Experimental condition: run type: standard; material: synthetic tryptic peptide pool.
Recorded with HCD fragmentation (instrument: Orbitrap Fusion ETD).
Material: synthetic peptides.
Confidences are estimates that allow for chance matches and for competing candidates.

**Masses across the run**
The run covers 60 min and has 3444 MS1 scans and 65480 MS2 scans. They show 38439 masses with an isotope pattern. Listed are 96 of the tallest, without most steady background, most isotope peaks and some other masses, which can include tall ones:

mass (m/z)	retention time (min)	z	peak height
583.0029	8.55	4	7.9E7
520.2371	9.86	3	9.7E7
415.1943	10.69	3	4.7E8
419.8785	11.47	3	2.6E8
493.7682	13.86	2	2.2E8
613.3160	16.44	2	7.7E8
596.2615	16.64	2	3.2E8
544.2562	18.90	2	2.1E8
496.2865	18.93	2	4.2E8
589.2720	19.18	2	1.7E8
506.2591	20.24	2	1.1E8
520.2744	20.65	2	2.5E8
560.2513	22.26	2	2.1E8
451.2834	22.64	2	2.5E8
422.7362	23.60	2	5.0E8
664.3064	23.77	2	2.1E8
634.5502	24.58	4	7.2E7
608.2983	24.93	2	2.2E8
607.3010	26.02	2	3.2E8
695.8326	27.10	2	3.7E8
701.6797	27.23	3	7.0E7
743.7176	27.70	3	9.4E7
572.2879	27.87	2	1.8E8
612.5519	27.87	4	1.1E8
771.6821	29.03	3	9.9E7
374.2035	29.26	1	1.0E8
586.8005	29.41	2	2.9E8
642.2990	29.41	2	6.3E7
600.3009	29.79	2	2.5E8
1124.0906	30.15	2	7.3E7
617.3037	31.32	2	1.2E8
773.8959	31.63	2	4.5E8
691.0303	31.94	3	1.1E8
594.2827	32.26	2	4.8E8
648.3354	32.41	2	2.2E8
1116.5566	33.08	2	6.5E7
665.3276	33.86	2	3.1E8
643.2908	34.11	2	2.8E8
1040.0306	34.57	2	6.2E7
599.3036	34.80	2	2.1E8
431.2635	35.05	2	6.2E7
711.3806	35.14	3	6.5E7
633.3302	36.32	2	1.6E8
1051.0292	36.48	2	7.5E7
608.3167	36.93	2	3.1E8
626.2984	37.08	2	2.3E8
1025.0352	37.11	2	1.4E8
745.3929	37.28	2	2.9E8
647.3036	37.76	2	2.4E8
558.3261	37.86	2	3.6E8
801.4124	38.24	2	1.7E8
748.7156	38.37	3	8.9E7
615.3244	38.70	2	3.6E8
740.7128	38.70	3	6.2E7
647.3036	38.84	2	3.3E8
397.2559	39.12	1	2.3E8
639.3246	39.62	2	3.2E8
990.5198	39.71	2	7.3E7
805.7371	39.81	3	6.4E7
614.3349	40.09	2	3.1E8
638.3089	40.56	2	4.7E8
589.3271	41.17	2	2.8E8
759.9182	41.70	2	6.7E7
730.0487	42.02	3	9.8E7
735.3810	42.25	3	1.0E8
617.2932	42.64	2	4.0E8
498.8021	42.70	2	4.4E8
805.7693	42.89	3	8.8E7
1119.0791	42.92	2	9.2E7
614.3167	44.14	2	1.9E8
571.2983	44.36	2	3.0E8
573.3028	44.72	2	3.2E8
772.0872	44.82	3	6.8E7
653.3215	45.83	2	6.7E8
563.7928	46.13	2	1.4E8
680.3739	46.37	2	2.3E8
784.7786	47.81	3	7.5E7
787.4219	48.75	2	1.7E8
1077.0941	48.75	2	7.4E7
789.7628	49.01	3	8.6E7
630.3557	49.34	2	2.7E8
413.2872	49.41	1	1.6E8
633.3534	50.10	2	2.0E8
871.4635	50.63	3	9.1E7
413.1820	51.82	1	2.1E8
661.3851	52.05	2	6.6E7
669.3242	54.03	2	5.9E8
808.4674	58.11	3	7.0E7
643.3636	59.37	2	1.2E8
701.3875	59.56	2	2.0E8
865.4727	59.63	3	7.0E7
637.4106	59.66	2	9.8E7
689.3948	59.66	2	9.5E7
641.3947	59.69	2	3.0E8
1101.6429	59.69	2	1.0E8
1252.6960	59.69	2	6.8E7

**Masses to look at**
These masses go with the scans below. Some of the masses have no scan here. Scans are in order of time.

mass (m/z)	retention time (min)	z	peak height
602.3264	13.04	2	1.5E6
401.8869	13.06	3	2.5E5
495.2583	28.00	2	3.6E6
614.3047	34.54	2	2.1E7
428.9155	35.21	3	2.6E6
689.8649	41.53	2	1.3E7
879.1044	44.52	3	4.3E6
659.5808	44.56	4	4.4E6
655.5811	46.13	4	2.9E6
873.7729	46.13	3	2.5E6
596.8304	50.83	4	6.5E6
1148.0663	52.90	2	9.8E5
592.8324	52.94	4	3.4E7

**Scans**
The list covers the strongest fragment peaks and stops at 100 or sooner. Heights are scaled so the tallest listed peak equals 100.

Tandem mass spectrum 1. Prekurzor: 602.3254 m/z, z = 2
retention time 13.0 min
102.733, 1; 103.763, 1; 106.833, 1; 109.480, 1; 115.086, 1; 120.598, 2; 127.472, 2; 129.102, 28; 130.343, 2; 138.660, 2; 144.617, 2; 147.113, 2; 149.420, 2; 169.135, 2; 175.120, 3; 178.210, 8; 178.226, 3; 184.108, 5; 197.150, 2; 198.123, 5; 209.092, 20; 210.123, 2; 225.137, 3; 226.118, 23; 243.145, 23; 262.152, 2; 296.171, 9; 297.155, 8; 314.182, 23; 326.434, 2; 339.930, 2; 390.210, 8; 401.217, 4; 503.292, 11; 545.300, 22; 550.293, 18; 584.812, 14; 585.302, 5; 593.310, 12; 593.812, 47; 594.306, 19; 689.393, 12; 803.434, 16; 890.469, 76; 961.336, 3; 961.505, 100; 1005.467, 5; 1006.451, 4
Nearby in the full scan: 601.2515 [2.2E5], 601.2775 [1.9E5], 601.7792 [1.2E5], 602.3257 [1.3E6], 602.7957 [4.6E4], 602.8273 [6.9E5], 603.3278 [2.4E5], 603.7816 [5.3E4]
Annotation:
ion	m/z
y1 +R	175.120
y2 +S	262.152
y3 +Q	390.210
y4 +L	503.292
y6 +SV	689.393
y7 +N	803.434
y8 +S	890.469
y9 +A	961.505
y10^2 +K	545.300
b2 +NK	243.145
b3 +A	314.182
b4 +S	401.217
b2-18	225.137
b2-17	226.118
b3-18	296.171
b3-17	297.155
p-17^2	593.812
p-17^2 13C	594.306
Sequence: NKASNSVLQSR [almost certain, 99%]

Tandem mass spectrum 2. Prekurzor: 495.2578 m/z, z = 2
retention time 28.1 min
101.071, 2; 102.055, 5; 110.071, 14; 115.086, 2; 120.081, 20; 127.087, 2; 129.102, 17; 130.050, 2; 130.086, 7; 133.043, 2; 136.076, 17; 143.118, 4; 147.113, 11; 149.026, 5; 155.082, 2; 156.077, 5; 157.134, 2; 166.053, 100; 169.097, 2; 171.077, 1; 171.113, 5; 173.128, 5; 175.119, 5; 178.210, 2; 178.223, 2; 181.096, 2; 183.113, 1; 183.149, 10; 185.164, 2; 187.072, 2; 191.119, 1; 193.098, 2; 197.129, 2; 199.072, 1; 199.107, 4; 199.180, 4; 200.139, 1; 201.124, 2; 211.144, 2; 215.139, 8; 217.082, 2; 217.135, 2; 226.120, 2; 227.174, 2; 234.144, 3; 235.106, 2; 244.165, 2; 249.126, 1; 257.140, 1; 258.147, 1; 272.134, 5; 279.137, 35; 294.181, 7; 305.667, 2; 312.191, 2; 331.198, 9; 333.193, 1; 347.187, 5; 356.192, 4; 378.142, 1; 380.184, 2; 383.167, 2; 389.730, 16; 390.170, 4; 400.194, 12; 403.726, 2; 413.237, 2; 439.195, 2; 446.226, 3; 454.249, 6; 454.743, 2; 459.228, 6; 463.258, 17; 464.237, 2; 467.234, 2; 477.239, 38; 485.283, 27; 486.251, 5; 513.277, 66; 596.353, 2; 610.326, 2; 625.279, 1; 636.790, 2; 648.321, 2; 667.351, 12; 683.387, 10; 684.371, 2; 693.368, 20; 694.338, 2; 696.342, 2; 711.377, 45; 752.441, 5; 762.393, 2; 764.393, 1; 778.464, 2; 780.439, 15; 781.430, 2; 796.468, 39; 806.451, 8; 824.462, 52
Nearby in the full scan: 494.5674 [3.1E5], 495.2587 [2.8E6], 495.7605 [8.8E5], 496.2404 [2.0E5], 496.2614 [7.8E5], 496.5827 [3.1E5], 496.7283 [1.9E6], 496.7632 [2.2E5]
Annotation:
ion	m/z
y1 +M[+15.9949]	166.053
y2 +L	279.137
y3 +T	380.184
y4 +P	477.239
b2 +DR	272.134
b3 +Q	400.194
b4 +L	513.277
b4^2	257.140
b5 +P	610.326
b5^2	305.667
b6 +T	711.377
b6^2	356.192
b7 +L	824.462
y1-64	102.055
y2-64	215.139
y4-64	413.237
y4-18	459.228
b3-17	383.167
b6-18	693.368
b6-18^2	347.187
b7-18	806.451
b7-18^2	403.726
a4	485.283
a6	683.387
a7	796.468
p-64^2	463.258
p-18^2	486.251
PT-28 internal	171.113
PT-18 internal	181.096
LP-28 internal	183.149
PT internal	199.107
LP internal	211.144
LPT-18 internal	294.181
LPT internal	312.191
imm(Q)	101.071
Sequence: DRQLPTLM[+15.9949] [almost certain, 99%]

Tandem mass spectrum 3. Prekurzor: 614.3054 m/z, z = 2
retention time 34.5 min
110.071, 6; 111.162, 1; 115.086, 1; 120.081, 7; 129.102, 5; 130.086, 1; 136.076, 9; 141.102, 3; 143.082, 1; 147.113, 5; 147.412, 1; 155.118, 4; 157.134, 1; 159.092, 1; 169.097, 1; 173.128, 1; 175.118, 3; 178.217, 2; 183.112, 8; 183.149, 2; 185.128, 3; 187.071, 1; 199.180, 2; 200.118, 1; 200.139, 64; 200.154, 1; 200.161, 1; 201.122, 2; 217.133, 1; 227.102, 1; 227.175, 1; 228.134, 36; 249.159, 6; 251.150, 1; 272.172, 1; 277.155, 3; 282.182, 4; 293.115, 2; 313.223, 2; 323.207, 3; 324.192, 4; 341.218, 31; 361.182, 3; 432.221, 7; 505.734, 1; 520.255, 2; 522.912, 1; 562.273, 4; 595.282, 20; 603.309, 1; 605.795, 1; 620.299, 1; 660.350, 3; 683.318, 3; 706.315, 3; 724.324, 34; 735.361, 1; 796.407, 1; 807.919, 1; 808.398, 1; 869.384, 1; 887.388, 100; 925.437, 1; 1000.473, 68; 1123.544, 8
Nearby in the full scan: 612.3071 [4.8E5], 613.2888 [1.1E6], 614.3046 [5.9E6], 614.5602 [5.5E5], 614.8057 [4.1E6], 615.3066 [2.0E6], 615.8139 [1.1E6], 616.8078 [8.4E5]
Annotation:
ion	m/z
y3 +REG	361.182
y4 +A	432.221
y5 +Y	595.282
y6 +E	724.324
y7 +Y	887.388
y8 +L	1000.473
b2 +NL	228.134
b3 +L	341.218
y2-18	187.071
y6-18	706.315
y7-18	869.384
b3-18	323.207
b3-17	324.192
a2	200.139
a3	313.223
p-17^2	605.795
LL-28 internal	199.180
LL internal	227.175
LY-28 internal	249.159
LY internal	277.155
YE internal	293.115
EYAR internal	520.255
imm(Y)	136.076
Sequence: NLLYEYAREG [almost certain, 99%]

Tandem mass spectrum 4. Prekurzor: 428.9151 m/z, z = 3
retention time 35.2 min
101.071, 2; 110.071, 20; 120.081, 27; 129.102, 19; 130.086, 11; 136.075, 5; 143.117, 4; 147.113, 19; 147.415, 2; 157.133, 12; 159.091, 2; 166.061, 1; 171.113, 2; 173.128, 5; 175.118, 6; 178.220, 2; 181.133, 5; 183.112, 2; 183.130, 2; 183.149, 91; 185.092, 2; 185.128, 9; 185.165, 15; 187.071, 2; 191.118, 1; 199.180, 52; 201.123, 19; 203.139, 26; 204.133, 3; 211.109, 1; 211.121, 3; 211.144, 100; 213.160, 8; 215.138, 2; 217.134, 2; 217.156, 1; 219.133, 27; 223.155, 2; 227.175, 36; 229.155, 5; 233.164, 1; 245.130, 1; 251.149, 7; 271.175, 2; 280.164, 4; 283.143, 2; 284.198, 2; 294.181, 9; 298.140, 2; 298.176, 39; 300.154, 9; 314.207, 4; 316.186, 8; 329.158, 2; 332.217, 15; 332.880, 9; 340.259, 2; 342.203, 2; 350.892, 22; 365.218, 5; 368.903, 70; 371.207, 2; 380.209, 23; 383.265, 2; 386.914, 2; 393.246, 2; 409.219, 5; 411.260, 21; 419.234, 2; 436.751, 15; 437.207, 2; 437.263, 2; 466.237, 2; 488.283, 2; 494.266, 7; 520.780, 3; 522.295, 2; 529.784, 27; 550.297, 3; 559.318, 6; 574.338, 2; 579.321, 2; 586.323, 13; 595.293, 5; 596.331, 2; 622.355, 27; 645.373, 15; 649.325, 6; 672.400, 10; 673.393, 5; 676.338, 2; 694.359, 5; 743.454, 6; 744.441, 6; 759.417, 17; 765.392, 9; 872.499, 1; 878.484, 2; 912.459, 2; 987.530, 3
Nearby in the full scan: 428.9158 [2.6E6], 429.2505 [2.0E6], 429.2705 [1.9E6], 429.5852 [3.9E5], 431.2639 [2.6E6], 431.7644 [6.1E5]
Annotation:
ion	m/z
y1 +K	147.113
y2 +F	294.181
y3 +A	365.218
y3^2	183.112
y6 +GTV	622.355
y7 +H	759.417
y7^2	380.209
y8 +L	872.499
y8^2	436.751
y9 +D	987.530
y9^2	494.266
y10^2 +A	529.784
y11^2 +L	586.323
b2 +LL	227.175
y1-18	129.102
y1-17	130.086
y7-18^2	371.207
y10-18^2	520.780
b6-18	645.373
a2	199.180
LAD internal	300.154
LHGT internal	409.219
TVAF internal	419.234
ADLH internal	437.207
imm(H)	110.071
imm(F)	120.081
Sequence: LLADLHGTVAFK [almost certain, 99%]

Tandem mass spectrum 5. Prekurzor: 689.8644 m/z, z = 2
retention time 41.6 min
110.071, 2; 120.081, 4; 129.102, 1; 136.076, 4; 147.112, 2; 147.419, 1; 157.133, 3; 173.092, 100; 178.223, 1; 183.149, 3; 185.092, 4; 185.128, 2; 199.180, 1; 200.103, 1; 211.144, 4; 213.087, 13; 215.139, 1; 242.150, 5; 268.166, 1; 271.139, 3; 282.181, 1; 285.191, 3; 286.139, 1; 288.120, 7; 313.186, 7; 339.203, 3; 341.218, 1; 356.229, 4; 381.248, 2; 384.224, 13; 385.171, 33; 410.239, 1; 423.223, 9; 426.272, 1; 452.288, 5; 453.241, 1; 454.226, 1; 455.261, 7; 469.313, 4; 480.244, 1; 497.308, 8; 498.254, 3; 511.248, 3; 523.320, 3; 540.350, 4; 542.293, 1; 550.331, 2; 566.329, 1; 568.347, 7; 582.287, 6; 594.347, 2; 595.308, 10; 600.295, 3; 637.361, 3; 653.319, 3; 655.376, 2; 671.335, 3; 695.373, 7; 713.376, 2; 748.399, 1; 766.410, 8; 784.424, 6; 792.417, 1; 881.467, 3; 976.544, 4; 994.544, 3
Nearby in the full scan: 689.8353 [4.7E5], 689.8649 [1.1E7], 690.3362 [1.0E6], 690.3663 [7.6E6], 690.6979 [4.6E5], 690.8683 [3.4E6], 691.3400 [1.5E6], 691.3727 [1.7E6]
Annotation:
ion	m/z
y2 +PG	173.092
y3 +D	288.120
y4 +P	385.171
y5 +L	498.254
y6 +P	595.308
b2 +AL	185.128
b3 +G	242.150
b4 +A	313.186
b5 +A	384.224
b6 +L	497.308
b7 +A	568.347
b8 +S	655.376
b9 +E	784.424
b10 +P	881.467
b11 +L	994.544
y5-18	480.244
b7-18	550.331
b8-18	637.361
b9-18	766.410
b11-18	976.544
a2	157.133
a4	285.191
a5	356.229
a6	469.313
a7	540.350
PL-28 internal	183.149
PD-28 internal	185.092
GAA internal	200.103
PL internal	211.144
PD internal	213.087
PLPD internal	423.223
Sequence: ALGAALASEPLPDPG [almost certain, 99%]

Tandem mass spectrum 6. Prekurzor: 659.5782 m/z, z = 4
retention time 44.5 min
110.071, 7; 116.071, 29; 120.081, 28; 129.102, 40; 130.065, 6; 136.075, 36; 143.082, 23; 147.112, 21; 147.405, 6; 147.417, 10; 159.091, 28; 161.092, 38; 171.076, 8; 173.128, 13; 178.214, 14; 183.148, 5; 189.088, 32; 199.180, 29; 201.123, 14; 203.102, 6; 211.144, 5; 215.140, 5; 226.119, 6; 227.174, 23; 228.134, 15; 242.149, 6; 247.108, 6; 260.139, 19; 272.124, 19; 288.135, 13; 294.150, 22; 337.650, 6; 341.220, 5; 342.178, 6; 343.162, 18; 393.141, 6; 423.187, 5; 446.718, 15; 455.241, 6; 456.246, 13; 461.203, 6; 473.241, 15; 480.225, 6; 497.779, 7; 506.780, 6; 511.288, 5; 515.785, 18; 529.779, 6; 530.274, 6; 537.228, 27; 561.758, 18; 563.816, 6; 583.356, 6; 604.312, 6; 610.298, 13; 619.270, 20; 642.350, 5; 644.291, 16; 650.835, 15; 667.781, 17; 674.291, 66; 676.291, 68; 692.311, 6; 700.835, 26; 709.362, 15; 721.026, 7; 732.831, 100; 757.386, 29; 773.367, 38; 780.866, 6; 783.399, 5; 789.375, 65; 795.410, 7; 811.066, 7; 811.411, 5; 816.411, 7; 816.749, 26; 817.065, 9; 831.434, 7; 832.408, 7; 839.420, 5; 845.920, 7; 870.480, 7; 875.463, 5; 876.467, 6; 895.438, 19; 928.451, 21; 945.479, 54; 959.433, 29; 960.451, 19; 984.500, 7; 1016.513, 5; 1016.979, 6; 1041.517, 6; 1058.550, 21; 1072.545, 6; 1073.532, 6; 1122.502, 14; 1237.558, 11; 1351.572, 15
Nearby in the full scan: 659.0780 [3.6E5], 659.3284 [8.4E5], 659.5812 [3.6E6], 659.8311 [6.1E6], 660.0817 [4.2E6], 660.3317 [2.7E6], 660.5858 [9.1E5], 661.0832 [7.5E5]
Annotation:
ion	m/z
y1 +K	147.112
y2 +M[+15.9949]	294.150
y3 +E	423.187
y4 +N	537.228
y5 +H	674.291
y5^2	337.650
y6 +V	773.367
y7 +W	959.433
y7^2	480.225
y8 +Y	1122.502
y8^2	561.758
y9^2 +D	619.270
y10 +N	1351.572
y10^2	676.291
y11^2 +L	732.831
y12^2 +L	789.375
y13^2 +L	845.920
y16^2 +LNN	1016.513
y19^3 +TWK	816.411
b2 +ST	189.088
b5 +TWK	604.312
b7 +LN	831.434
b8 +N	945.479
b8^2	473.241
b9 +L	1058.550
b9^2	529.779
y1-18	129.102
y5-64	610.298
y6-64	709.362
y7-64	895.438
y10-64^2	644.291
y10-17^2	667.781
y11-64^2	700.835
y12-64^2	757.386
y12-17^2	780.866
y16-64^2	984.500
b2-18	171.076
b3-18	272.124
b8-17	928.451
b9-17	1041.517
a2	161.092
LL-28 internal	199.180
TT internal	203.102
LL internal	227.174
LN internal	228.134
TW-28 internal	260.139
TW internal	288.135
NLL internal	341.220
LNN internal	342.178
LND internal	343.162
NDY internal	393.141
LLND internal	456.246
imm(H)	110.071
imm(Y)	136.075
imm(W)	159.091
b9^2 13C	530.274
y7 13C	960.451
Sequence: STTWKLNNLLLNDYWVHNEM[+15.9949]K [almost certain, 99%]

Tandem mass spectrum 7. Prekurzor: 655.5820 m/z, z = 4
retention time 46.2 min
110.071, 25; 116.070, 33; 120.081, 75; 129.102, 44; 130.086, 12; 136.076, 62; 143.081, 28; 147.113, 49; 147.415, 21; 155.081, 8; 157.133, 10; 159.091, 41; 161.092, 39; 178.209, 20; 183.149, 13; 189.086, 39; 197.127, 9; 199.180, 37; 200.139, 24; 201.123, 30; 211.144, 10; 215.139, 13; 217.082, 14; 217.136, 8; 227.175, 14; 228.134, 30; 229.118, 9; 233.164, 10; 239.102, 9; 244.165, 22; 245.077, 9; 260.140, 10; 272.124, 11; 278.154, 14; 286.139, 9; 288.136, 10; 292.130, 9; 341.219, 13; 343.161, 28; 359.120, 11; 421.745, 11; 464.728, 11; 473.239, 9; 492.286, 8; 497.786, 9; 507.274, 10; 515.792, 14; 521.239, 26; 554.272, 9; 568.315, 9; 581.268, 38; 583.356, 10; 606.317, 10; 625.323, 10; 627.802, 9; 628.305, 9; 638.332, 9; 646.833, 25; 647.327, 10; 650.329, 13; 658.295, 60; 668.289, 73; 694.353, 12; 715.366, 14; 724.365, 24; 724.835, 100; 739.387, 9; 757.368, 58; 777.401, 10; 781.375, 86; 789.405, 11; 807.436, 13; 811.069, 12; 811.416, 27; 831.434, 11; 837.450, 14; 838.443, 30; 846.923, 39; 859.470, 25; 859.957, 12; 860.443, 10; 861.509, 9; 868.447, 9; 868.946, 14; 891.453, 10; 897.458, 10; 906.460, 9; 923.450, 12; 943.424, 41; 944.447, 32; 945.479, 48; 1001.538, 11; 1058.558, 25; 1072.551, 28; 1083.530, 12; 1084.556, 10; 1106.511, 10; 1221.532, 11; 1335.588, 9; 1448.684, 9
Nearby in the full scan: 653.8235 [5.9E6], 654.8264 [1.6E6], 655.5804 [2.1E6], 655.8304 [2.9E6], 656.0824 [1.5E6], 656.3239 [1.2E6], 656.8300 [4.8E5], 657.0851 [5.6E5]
Against scan 6, the neutral mass is about 15.98 Da lighter. The peaks in common include scan 6's b2, b7, b8, b8^2, b9 and y1. Shifted by that mass: scan 6's y4 to 521.239, y5 to 658.295, y6 to 757.368, y8 to 1106.511, y10 to 1335.588.
Annotation:
ion	m/z
y1 +K	147.113
y2 +M	278.154
y4 +NE	521.239
y5 +H	658.295
y6 +V	757.368
y7 +W	943.424
y8 +Y	1106.511
y9 +D	1221.532
y10 +N	1335.588
y10^2	668.289
y11 +L	1448.684
y11^2	724.835
y12^2 +L	781.375
y17^2	1072.551
y17^3	715.366
y18^3 +W	777.401
y19^3 +T	811.069
b2 +ST	189.086
b7	831.434
b8 +N	945.479
b8^2	473.239
b9 +L	1058.558
y1-18	129.102
y1-17	130.086
y2-18	260.140
b3-18	272.124
b8-17^2	464.728
b15-17^2	923.450
a2	161.092
LL-28 internal	199.180
LN-28 internal	200.139
LL internal	227.175
LN internal	228.134
TW internal	288.136
NLL internal	341.219
LND internal	343.161
imm(H)	110.071
imm(Y)	136.076
imm(W)	159.091
y19^3 13C	811.416
Sequence: STTWKLNNLLLNDYWVHNEMK [almost certain, 99%]

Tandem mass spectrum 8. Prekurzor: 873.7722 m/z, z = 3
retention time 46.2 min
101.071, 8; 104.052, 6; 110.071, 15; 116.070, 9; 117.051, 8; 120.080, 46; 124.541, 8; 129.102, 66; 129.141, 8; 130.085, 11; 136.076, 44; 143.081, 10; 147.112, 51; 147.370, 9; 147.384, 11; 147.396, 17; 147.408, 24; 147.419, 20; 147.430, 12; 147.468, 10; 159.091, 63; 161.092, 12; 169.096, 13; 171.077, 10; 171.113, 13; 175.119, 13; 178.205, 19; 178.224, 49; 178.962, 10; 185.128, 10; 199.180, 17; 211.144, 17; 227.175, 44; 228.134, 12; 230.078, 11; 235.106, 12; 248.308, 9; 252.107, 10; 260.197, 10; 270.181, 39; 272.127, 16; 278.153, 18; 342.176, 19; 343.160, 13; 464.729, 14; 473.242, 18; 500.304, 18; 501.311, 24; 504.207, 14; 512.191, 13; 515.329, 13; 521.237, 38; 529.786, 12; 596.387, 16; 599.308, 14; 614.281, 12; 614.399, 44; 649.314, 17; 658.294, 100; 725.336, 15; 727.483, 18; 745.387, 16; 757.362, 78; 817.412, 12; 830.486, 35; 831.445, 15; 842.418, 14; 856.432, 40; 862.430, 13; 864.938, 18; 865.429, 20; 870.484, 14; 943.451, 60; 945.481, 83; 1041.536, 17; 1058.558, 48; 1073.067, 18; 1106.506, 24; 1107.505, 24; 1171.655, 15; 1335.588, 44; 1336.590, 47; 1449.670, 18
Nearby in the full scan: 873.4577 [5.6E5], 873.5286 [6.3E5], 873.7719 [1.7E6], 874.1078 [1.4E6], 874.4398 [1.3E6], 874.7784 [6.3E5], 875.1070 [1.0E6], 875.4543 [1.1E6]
The same neutral mass as scan 7, in a different charge state and at about the same time. The peaks in common include scan 7's b9, y1, y2, y4, y5, y6, y8 and y10.
Annotation:
ion	m/z
y1 +K	147.112
y2 +M	278.153
y4 +NE	521.237
y5 +H	658.294
y6 +V	757.362
y7 +W	943.451
y8 +Y	1106.506
y10 +ND	1335.588
b7	831.445
b8 +N	945.481
b8^2	473.242
b9 +L	1058.558
b9^2	529.786
b10 +L	1171.655
y1-18	129.102
y1-17	130.085
y4-17	504.207
b2-18	171.077
b3-18	272.127
b8-17^2	464.729
b9-17	1041.536
a2	161.092
LL-28 internal	199.180
LL internal	227.175
LN internal	228.134
ND internal	230.078
HN internal	252.107
LNN internal	342.176
LND internal	343.160
HNEM internal	512.191
imm(M)	104.052
imm(H)	110.071
imm(Y)	136.076
imm(W)	159.091
y8 13C	1107.505
y10 13C	1336.590
Sequence: STTWKLNNLLLNDYWVHNEMK [almost certain, 99%]

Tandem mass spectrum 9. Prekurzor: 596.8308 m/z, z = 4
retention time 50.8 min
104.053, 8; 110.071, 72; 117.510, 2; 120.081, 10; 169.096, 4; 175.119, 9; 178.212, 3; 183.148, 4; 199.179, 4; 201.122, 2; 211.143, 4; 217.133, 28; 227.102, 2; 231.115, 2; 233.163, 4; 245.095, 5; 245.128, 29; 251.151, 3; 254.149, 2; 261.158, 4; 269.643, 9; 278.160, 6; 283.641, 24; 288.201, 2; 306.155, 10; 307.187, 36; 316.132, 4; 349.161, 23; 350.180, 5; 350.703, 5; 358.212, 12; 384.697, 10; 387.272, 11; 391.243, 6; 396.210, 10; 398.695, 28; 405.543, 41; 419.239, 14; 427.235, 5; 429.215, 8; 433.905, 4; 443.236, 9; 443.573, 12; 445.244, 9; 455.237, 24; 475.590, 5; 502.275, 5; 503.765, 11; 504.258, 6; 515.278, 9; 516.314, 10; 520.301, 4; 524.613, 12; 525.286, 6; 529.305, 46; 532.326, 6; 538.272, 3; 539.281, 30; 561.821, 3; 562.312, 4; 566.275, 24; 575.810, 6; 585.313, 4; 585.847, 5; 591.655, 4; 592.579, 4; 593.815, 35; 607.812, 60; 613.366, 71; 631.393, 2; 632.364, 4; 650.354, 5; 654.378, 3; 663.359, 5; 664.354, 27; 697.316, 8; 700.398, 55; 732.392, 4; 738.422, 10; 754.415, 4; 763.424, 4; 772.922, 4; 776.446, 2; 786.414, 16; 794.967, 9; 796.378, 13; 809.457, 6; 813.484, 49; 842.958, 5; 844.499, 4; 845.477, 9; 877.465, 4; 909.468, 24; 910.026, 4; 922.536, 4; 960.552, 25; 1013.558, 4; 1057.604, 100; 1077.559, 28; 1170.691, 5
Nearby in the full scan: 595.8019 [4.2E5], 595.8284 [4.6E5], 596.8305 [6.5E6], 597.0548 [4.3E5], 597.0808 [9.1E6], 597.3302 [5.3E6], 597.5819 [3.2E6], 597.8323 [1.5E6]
Annotation:
ion	m/z
y1 +R	175.119
y2 +L	288.201
y3 +V	387.272
y4 +E	516.314
y5 +P	613.366
y5^2	307.187
y6 +S	700.398
y6^2	350.703
y7 +L	813.484
y8 +F	960.552
y9 +P	1057.604
y9^2	529.305
y10 +L	1170.691
y10^2	585.847
y11^2 +H	654.378
y13^2 +PA	738.422
y14^2 +L	794.967
y15^2 +V	844.499
y16^2 +M	910.026
b2 +PM[+15.9949]	245.095
b3 +A	316.132
b4 +L	429.215
b5 +H	566.275
b5^2	283.641
b6 +M	697.316
b6^2	349.161
b7 +V	796.378
b7^2	398.695
b8 +L	909.468
b8^2	455.237
b9^2 +P	503.765
b10 +A	1077.559
b10^2	539.281
b11^2 +H	607.812
b11^3	405.543
b12^2 +L	664.354
b12^3	443.236
b13^3 +P	475.590
b14^2 +F	786.414
b14^3	524.613
b15^2 +L	842.958
b15^3	562.312
y9-18^2	520.301
b5-64	502.275
b7-64	732.392
b8-64	845.477
b10-64	1013.558
b16-18^2	877.465
p-17^4	592.579
PA internal	169.096
LP-28 internal	183.148
LS internal	201.122
LP internal	211.143
PF-28 internal	217.133
PE internal	227.102
MV internal	231.115
FL-28 internal	233.163
PF internal	245.128
LH internal	251.151
FL internal	261.158
PAH internal	306.155
LPF internal	358.212
LPAH internal	419.239
PFLS internal	445.244
PAHLPF internal	663.359
imm(M)	104.053
imm(H)	110.071
imm(F)	120.081
b12^3 13C	443.573
b9^2 13C	504.258
Sequence: PM[+15.9949]ALHMVLPAHLPFLSPEVLR [almost certain, 99%]

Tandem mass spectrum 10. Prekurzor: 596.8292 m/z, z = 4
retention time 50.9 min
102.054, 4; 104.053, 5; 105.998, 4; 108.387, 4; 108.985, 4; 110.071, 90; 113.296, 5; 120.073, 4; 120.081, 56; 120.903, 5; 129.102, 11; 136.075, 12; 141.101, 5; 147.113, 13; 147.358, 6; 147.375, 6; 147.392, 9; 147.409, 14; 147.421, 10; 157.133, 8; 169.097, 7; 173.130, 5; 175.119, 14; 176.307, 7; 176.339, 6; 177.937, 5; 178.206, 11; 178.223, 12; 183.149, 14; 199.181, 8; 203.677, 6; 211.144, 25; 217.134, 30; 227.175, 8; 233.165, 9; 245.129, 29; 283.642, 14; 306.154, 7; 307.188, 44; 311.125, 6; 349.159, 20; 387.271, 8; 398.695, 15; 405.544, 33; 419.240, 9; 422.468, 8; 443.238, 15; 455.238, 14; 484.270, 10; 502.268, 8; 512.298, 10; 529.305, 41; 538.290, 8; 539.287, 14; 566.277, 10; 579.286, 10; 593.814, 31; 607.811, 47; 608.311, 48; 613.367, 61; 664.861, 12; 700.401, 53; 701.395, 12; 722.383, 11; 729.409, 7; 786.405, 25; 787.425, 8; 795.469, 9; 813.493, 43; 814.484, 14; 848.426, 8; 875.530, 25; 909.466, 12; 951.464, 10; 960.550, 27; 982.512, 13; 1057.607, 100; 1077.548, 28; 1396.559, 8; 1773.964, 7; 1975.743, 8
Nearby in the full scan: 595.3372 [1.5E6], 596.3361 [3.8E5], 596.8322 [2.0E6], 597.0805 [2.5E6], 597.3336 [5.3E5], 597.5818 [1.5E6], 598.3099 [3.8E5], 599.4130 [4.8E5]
Same precursor as scan 9 and at about the same time. Shared peaks include that scan's y3, y5, y5^2, y6, y7, y8, y9 and y9^2.
Annotation:
ion	m/z
y1 +R	175.119
y3 +VL	387.271
y5 +PE	613.367
y5^2	307.188
y6 +S	700.401
y7 +L	813.493
y8 +F	960.550
y9 +P	1057.607
y9^2	529.305
b5	566.277
b5^2	283.642
b6^2 +M	349.159
b7^2 +V	398.695
b8 +L	909.466
b8^2	455.238
b10 +PA	1077.548
b10^2	539.287
b11^2 +H	607.811
b11^3	405.544
b12^3 +L	443.238
b14^2 +PF	786.405
y7-18	795.469
y13-18^2	729.409
PA-28 internal	141.101
PA internal	169.097
LP-28 internal	183.149
LP internal	211.144
PF-28 internal	217.134
PF internal	245.129
PAH internal	306.154
LPAH internal	419.240
imm(E)	102.054
imm(M)	104.053
imm(H)	110.071
imm(F)	120.081
b11^2 13C	608.311
y6 13C	701.395
y7 13C	814.484
Sequence: PM[+15.9949]ALHMVLPAHLPFLSPEVLR [highly likely, 95%]

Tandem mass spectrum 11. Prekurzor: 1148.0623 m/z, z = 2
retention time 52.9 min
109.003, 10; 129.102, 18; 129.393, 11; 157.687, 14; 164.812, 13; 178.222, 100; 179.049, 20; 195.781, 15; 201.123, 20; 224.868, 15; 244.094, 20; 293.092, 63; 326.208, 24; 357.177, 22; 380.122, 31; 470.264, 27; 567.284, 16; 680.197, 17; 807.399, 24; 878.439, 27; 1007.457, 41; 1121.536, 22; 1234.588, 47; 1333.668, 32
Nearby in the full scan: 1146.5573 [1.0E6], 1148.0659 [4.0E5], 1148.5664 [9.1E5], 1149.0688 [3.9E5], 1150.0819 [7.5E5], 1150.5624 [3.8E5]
Annotation:
ion	m/z
y1 +C[+57.0215]	179.049
y2 +N	293.092
y3 +S	380.122
b7	807.399
b8 +A	878.439
b9 +E	1007.457
b10 +N	1121.536
b11 +L	1234.588
b12 +V	1333.668
LS internal	201.123
EN internal	244.094
ENL internal	357.177
LIDQ internal	470.264
Sequence: NAIHELEAENLVLIDQLSNC[+57.0215] [highly likely, 90%]

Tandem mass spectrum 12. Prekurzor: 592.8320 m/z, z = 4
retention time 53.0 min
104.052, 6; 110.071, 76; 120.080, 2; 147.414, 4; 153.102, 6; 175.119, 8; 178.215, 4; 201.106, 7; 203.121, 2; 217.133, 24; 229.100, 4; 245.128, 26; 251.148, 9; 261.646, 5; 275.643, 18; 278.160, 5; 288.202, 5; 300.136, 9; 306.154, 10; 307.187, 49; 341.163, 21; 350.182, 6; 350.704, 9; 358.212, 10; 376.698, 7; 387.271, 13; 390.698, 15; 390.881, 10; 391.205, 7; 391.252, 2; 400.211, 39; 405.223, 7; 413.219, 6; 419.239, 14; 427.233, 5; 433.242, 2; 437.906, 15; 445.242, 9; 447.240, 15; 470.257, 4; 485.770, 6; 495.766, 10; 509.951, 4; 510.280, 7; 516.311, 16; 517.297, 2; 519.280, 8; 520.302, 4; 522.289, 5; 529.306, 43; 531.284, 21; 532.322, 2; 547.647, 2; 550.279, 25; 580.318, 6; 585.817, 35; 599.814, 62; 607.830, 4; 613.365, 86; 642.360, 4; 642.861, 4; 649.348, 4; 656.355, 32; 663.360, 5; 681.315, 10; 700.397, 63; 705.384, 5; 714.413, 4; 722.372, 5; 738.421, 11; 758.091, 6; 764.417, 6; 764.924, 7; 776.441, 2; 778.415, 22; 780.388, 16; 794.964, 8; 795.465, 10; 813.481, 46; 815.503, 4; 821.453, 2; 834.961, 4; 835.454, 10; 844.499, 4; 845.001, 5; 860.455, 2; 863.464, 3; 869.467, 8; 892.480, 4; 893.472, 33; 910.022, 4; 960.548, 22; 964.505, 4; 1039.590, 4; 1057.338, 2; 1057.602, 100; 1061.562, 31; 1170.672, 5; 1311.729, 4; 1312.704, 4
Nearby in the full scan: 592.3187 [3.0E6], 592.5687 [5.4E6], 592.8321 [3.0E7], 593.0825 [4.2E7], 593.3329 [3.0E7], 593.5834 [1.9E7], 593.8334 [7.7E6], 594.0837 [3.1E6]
Against scan 10, the neutral mass is about 15.99 Da lighter. Recurring here: that scan's y3, y5, y5^2, y6, y7, y8, y9 and y9^2. Moved by the same mass, divided by the ion's charge: scan 10's b5 to 550.279, b5^2 to 275.643, b6^2 to 341.163, b7^2 to 390.698, b8 to 893.472.
Annotation:
ion	m/z
y1 +R	175.119
y2 +L	288.202
y3 +V	387.271
y4 +E	516.311
y5 +P	613.365
y5^2	307.187
y6 +S	700.397
y6^2	350.704
y7 +L	813.481
y8 +F	960.548
y9 +P	1057.602
y9^2	529.306
y13^2	738.421
y14^2 +L	794.964
y15^2 +V	844.499
y16^2 +M	910.022
b2 +PM	229.100
b3 +A	300.136
b4 +L	413.219
b5 +H	550.279
b5^2	275.643
b6 +M	681.315
b6^2	341.163
b7 +V	780.388
b7^2	390.698
b8 +L	893.472
b8^2	447.240
b9^2 +P	495.766
b10 +A	1061.562
b10^2	531.284
b11^2 +H	599.814
b11^3	400.211
b12^2 +L	656.355
b12^3	437.906
b13^3 +P	470.257
b14^2 +F	778.415
b14^3	519.280
b15^2 +L	834.961
y7-18	795.465
y9-18	1039.590
y9-18^2	520.302
b16-18^2	869.467
a2	201.106
a5	522.289
PF-28 internal	217.133
PF internal	245.128
LH internal	251.148
PAH internal	306.154
LPF internal	358.212
LPAH internal	419.239
PFLS internal	445.242
PAHLPF internal	663.360
imm(M)	104.052
imm(H)	110.071
imm(F)	120.080
b7^2 13C	391.205
y15^2 13C	845.001
Sequence: PMALHMVLPAHLPFLSPEVLR [almost certain, 99%]

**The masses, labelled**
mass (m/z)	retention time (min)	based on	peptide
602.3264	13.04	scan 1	NKASNSVLQSR
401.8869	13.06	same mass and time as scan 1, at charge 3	NKASNSVLQSR
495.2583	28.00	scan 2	DRQLPTLM[+15.9949]
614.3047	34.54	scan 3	NLLYEYAREG
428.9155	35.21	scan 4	LLADLHGTVAFK
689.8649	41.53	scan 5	ALGAALASEPLPDPG
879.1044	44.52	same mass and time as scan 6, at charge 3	STTWKLNNLLLNDYWVHNEM[+15.9949]K
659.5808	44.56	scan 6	STTWKLNNLLLNDYWVHNEM[+15.9949]K
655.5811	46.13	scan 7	STTWKLNNLLLNDYWVHNEMK
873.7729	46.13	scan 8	STTWKLNNLLLNDYWVHNEMK
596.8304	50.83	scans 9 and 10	PM[+15.9949]ALHMVLPAHLPFLSPEVLR
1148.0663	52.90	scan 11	NAIHELEAENLVLIDQLSNC[+57.0215]
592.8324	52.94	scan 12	PMALHMVLPAHLPFLSPEVLR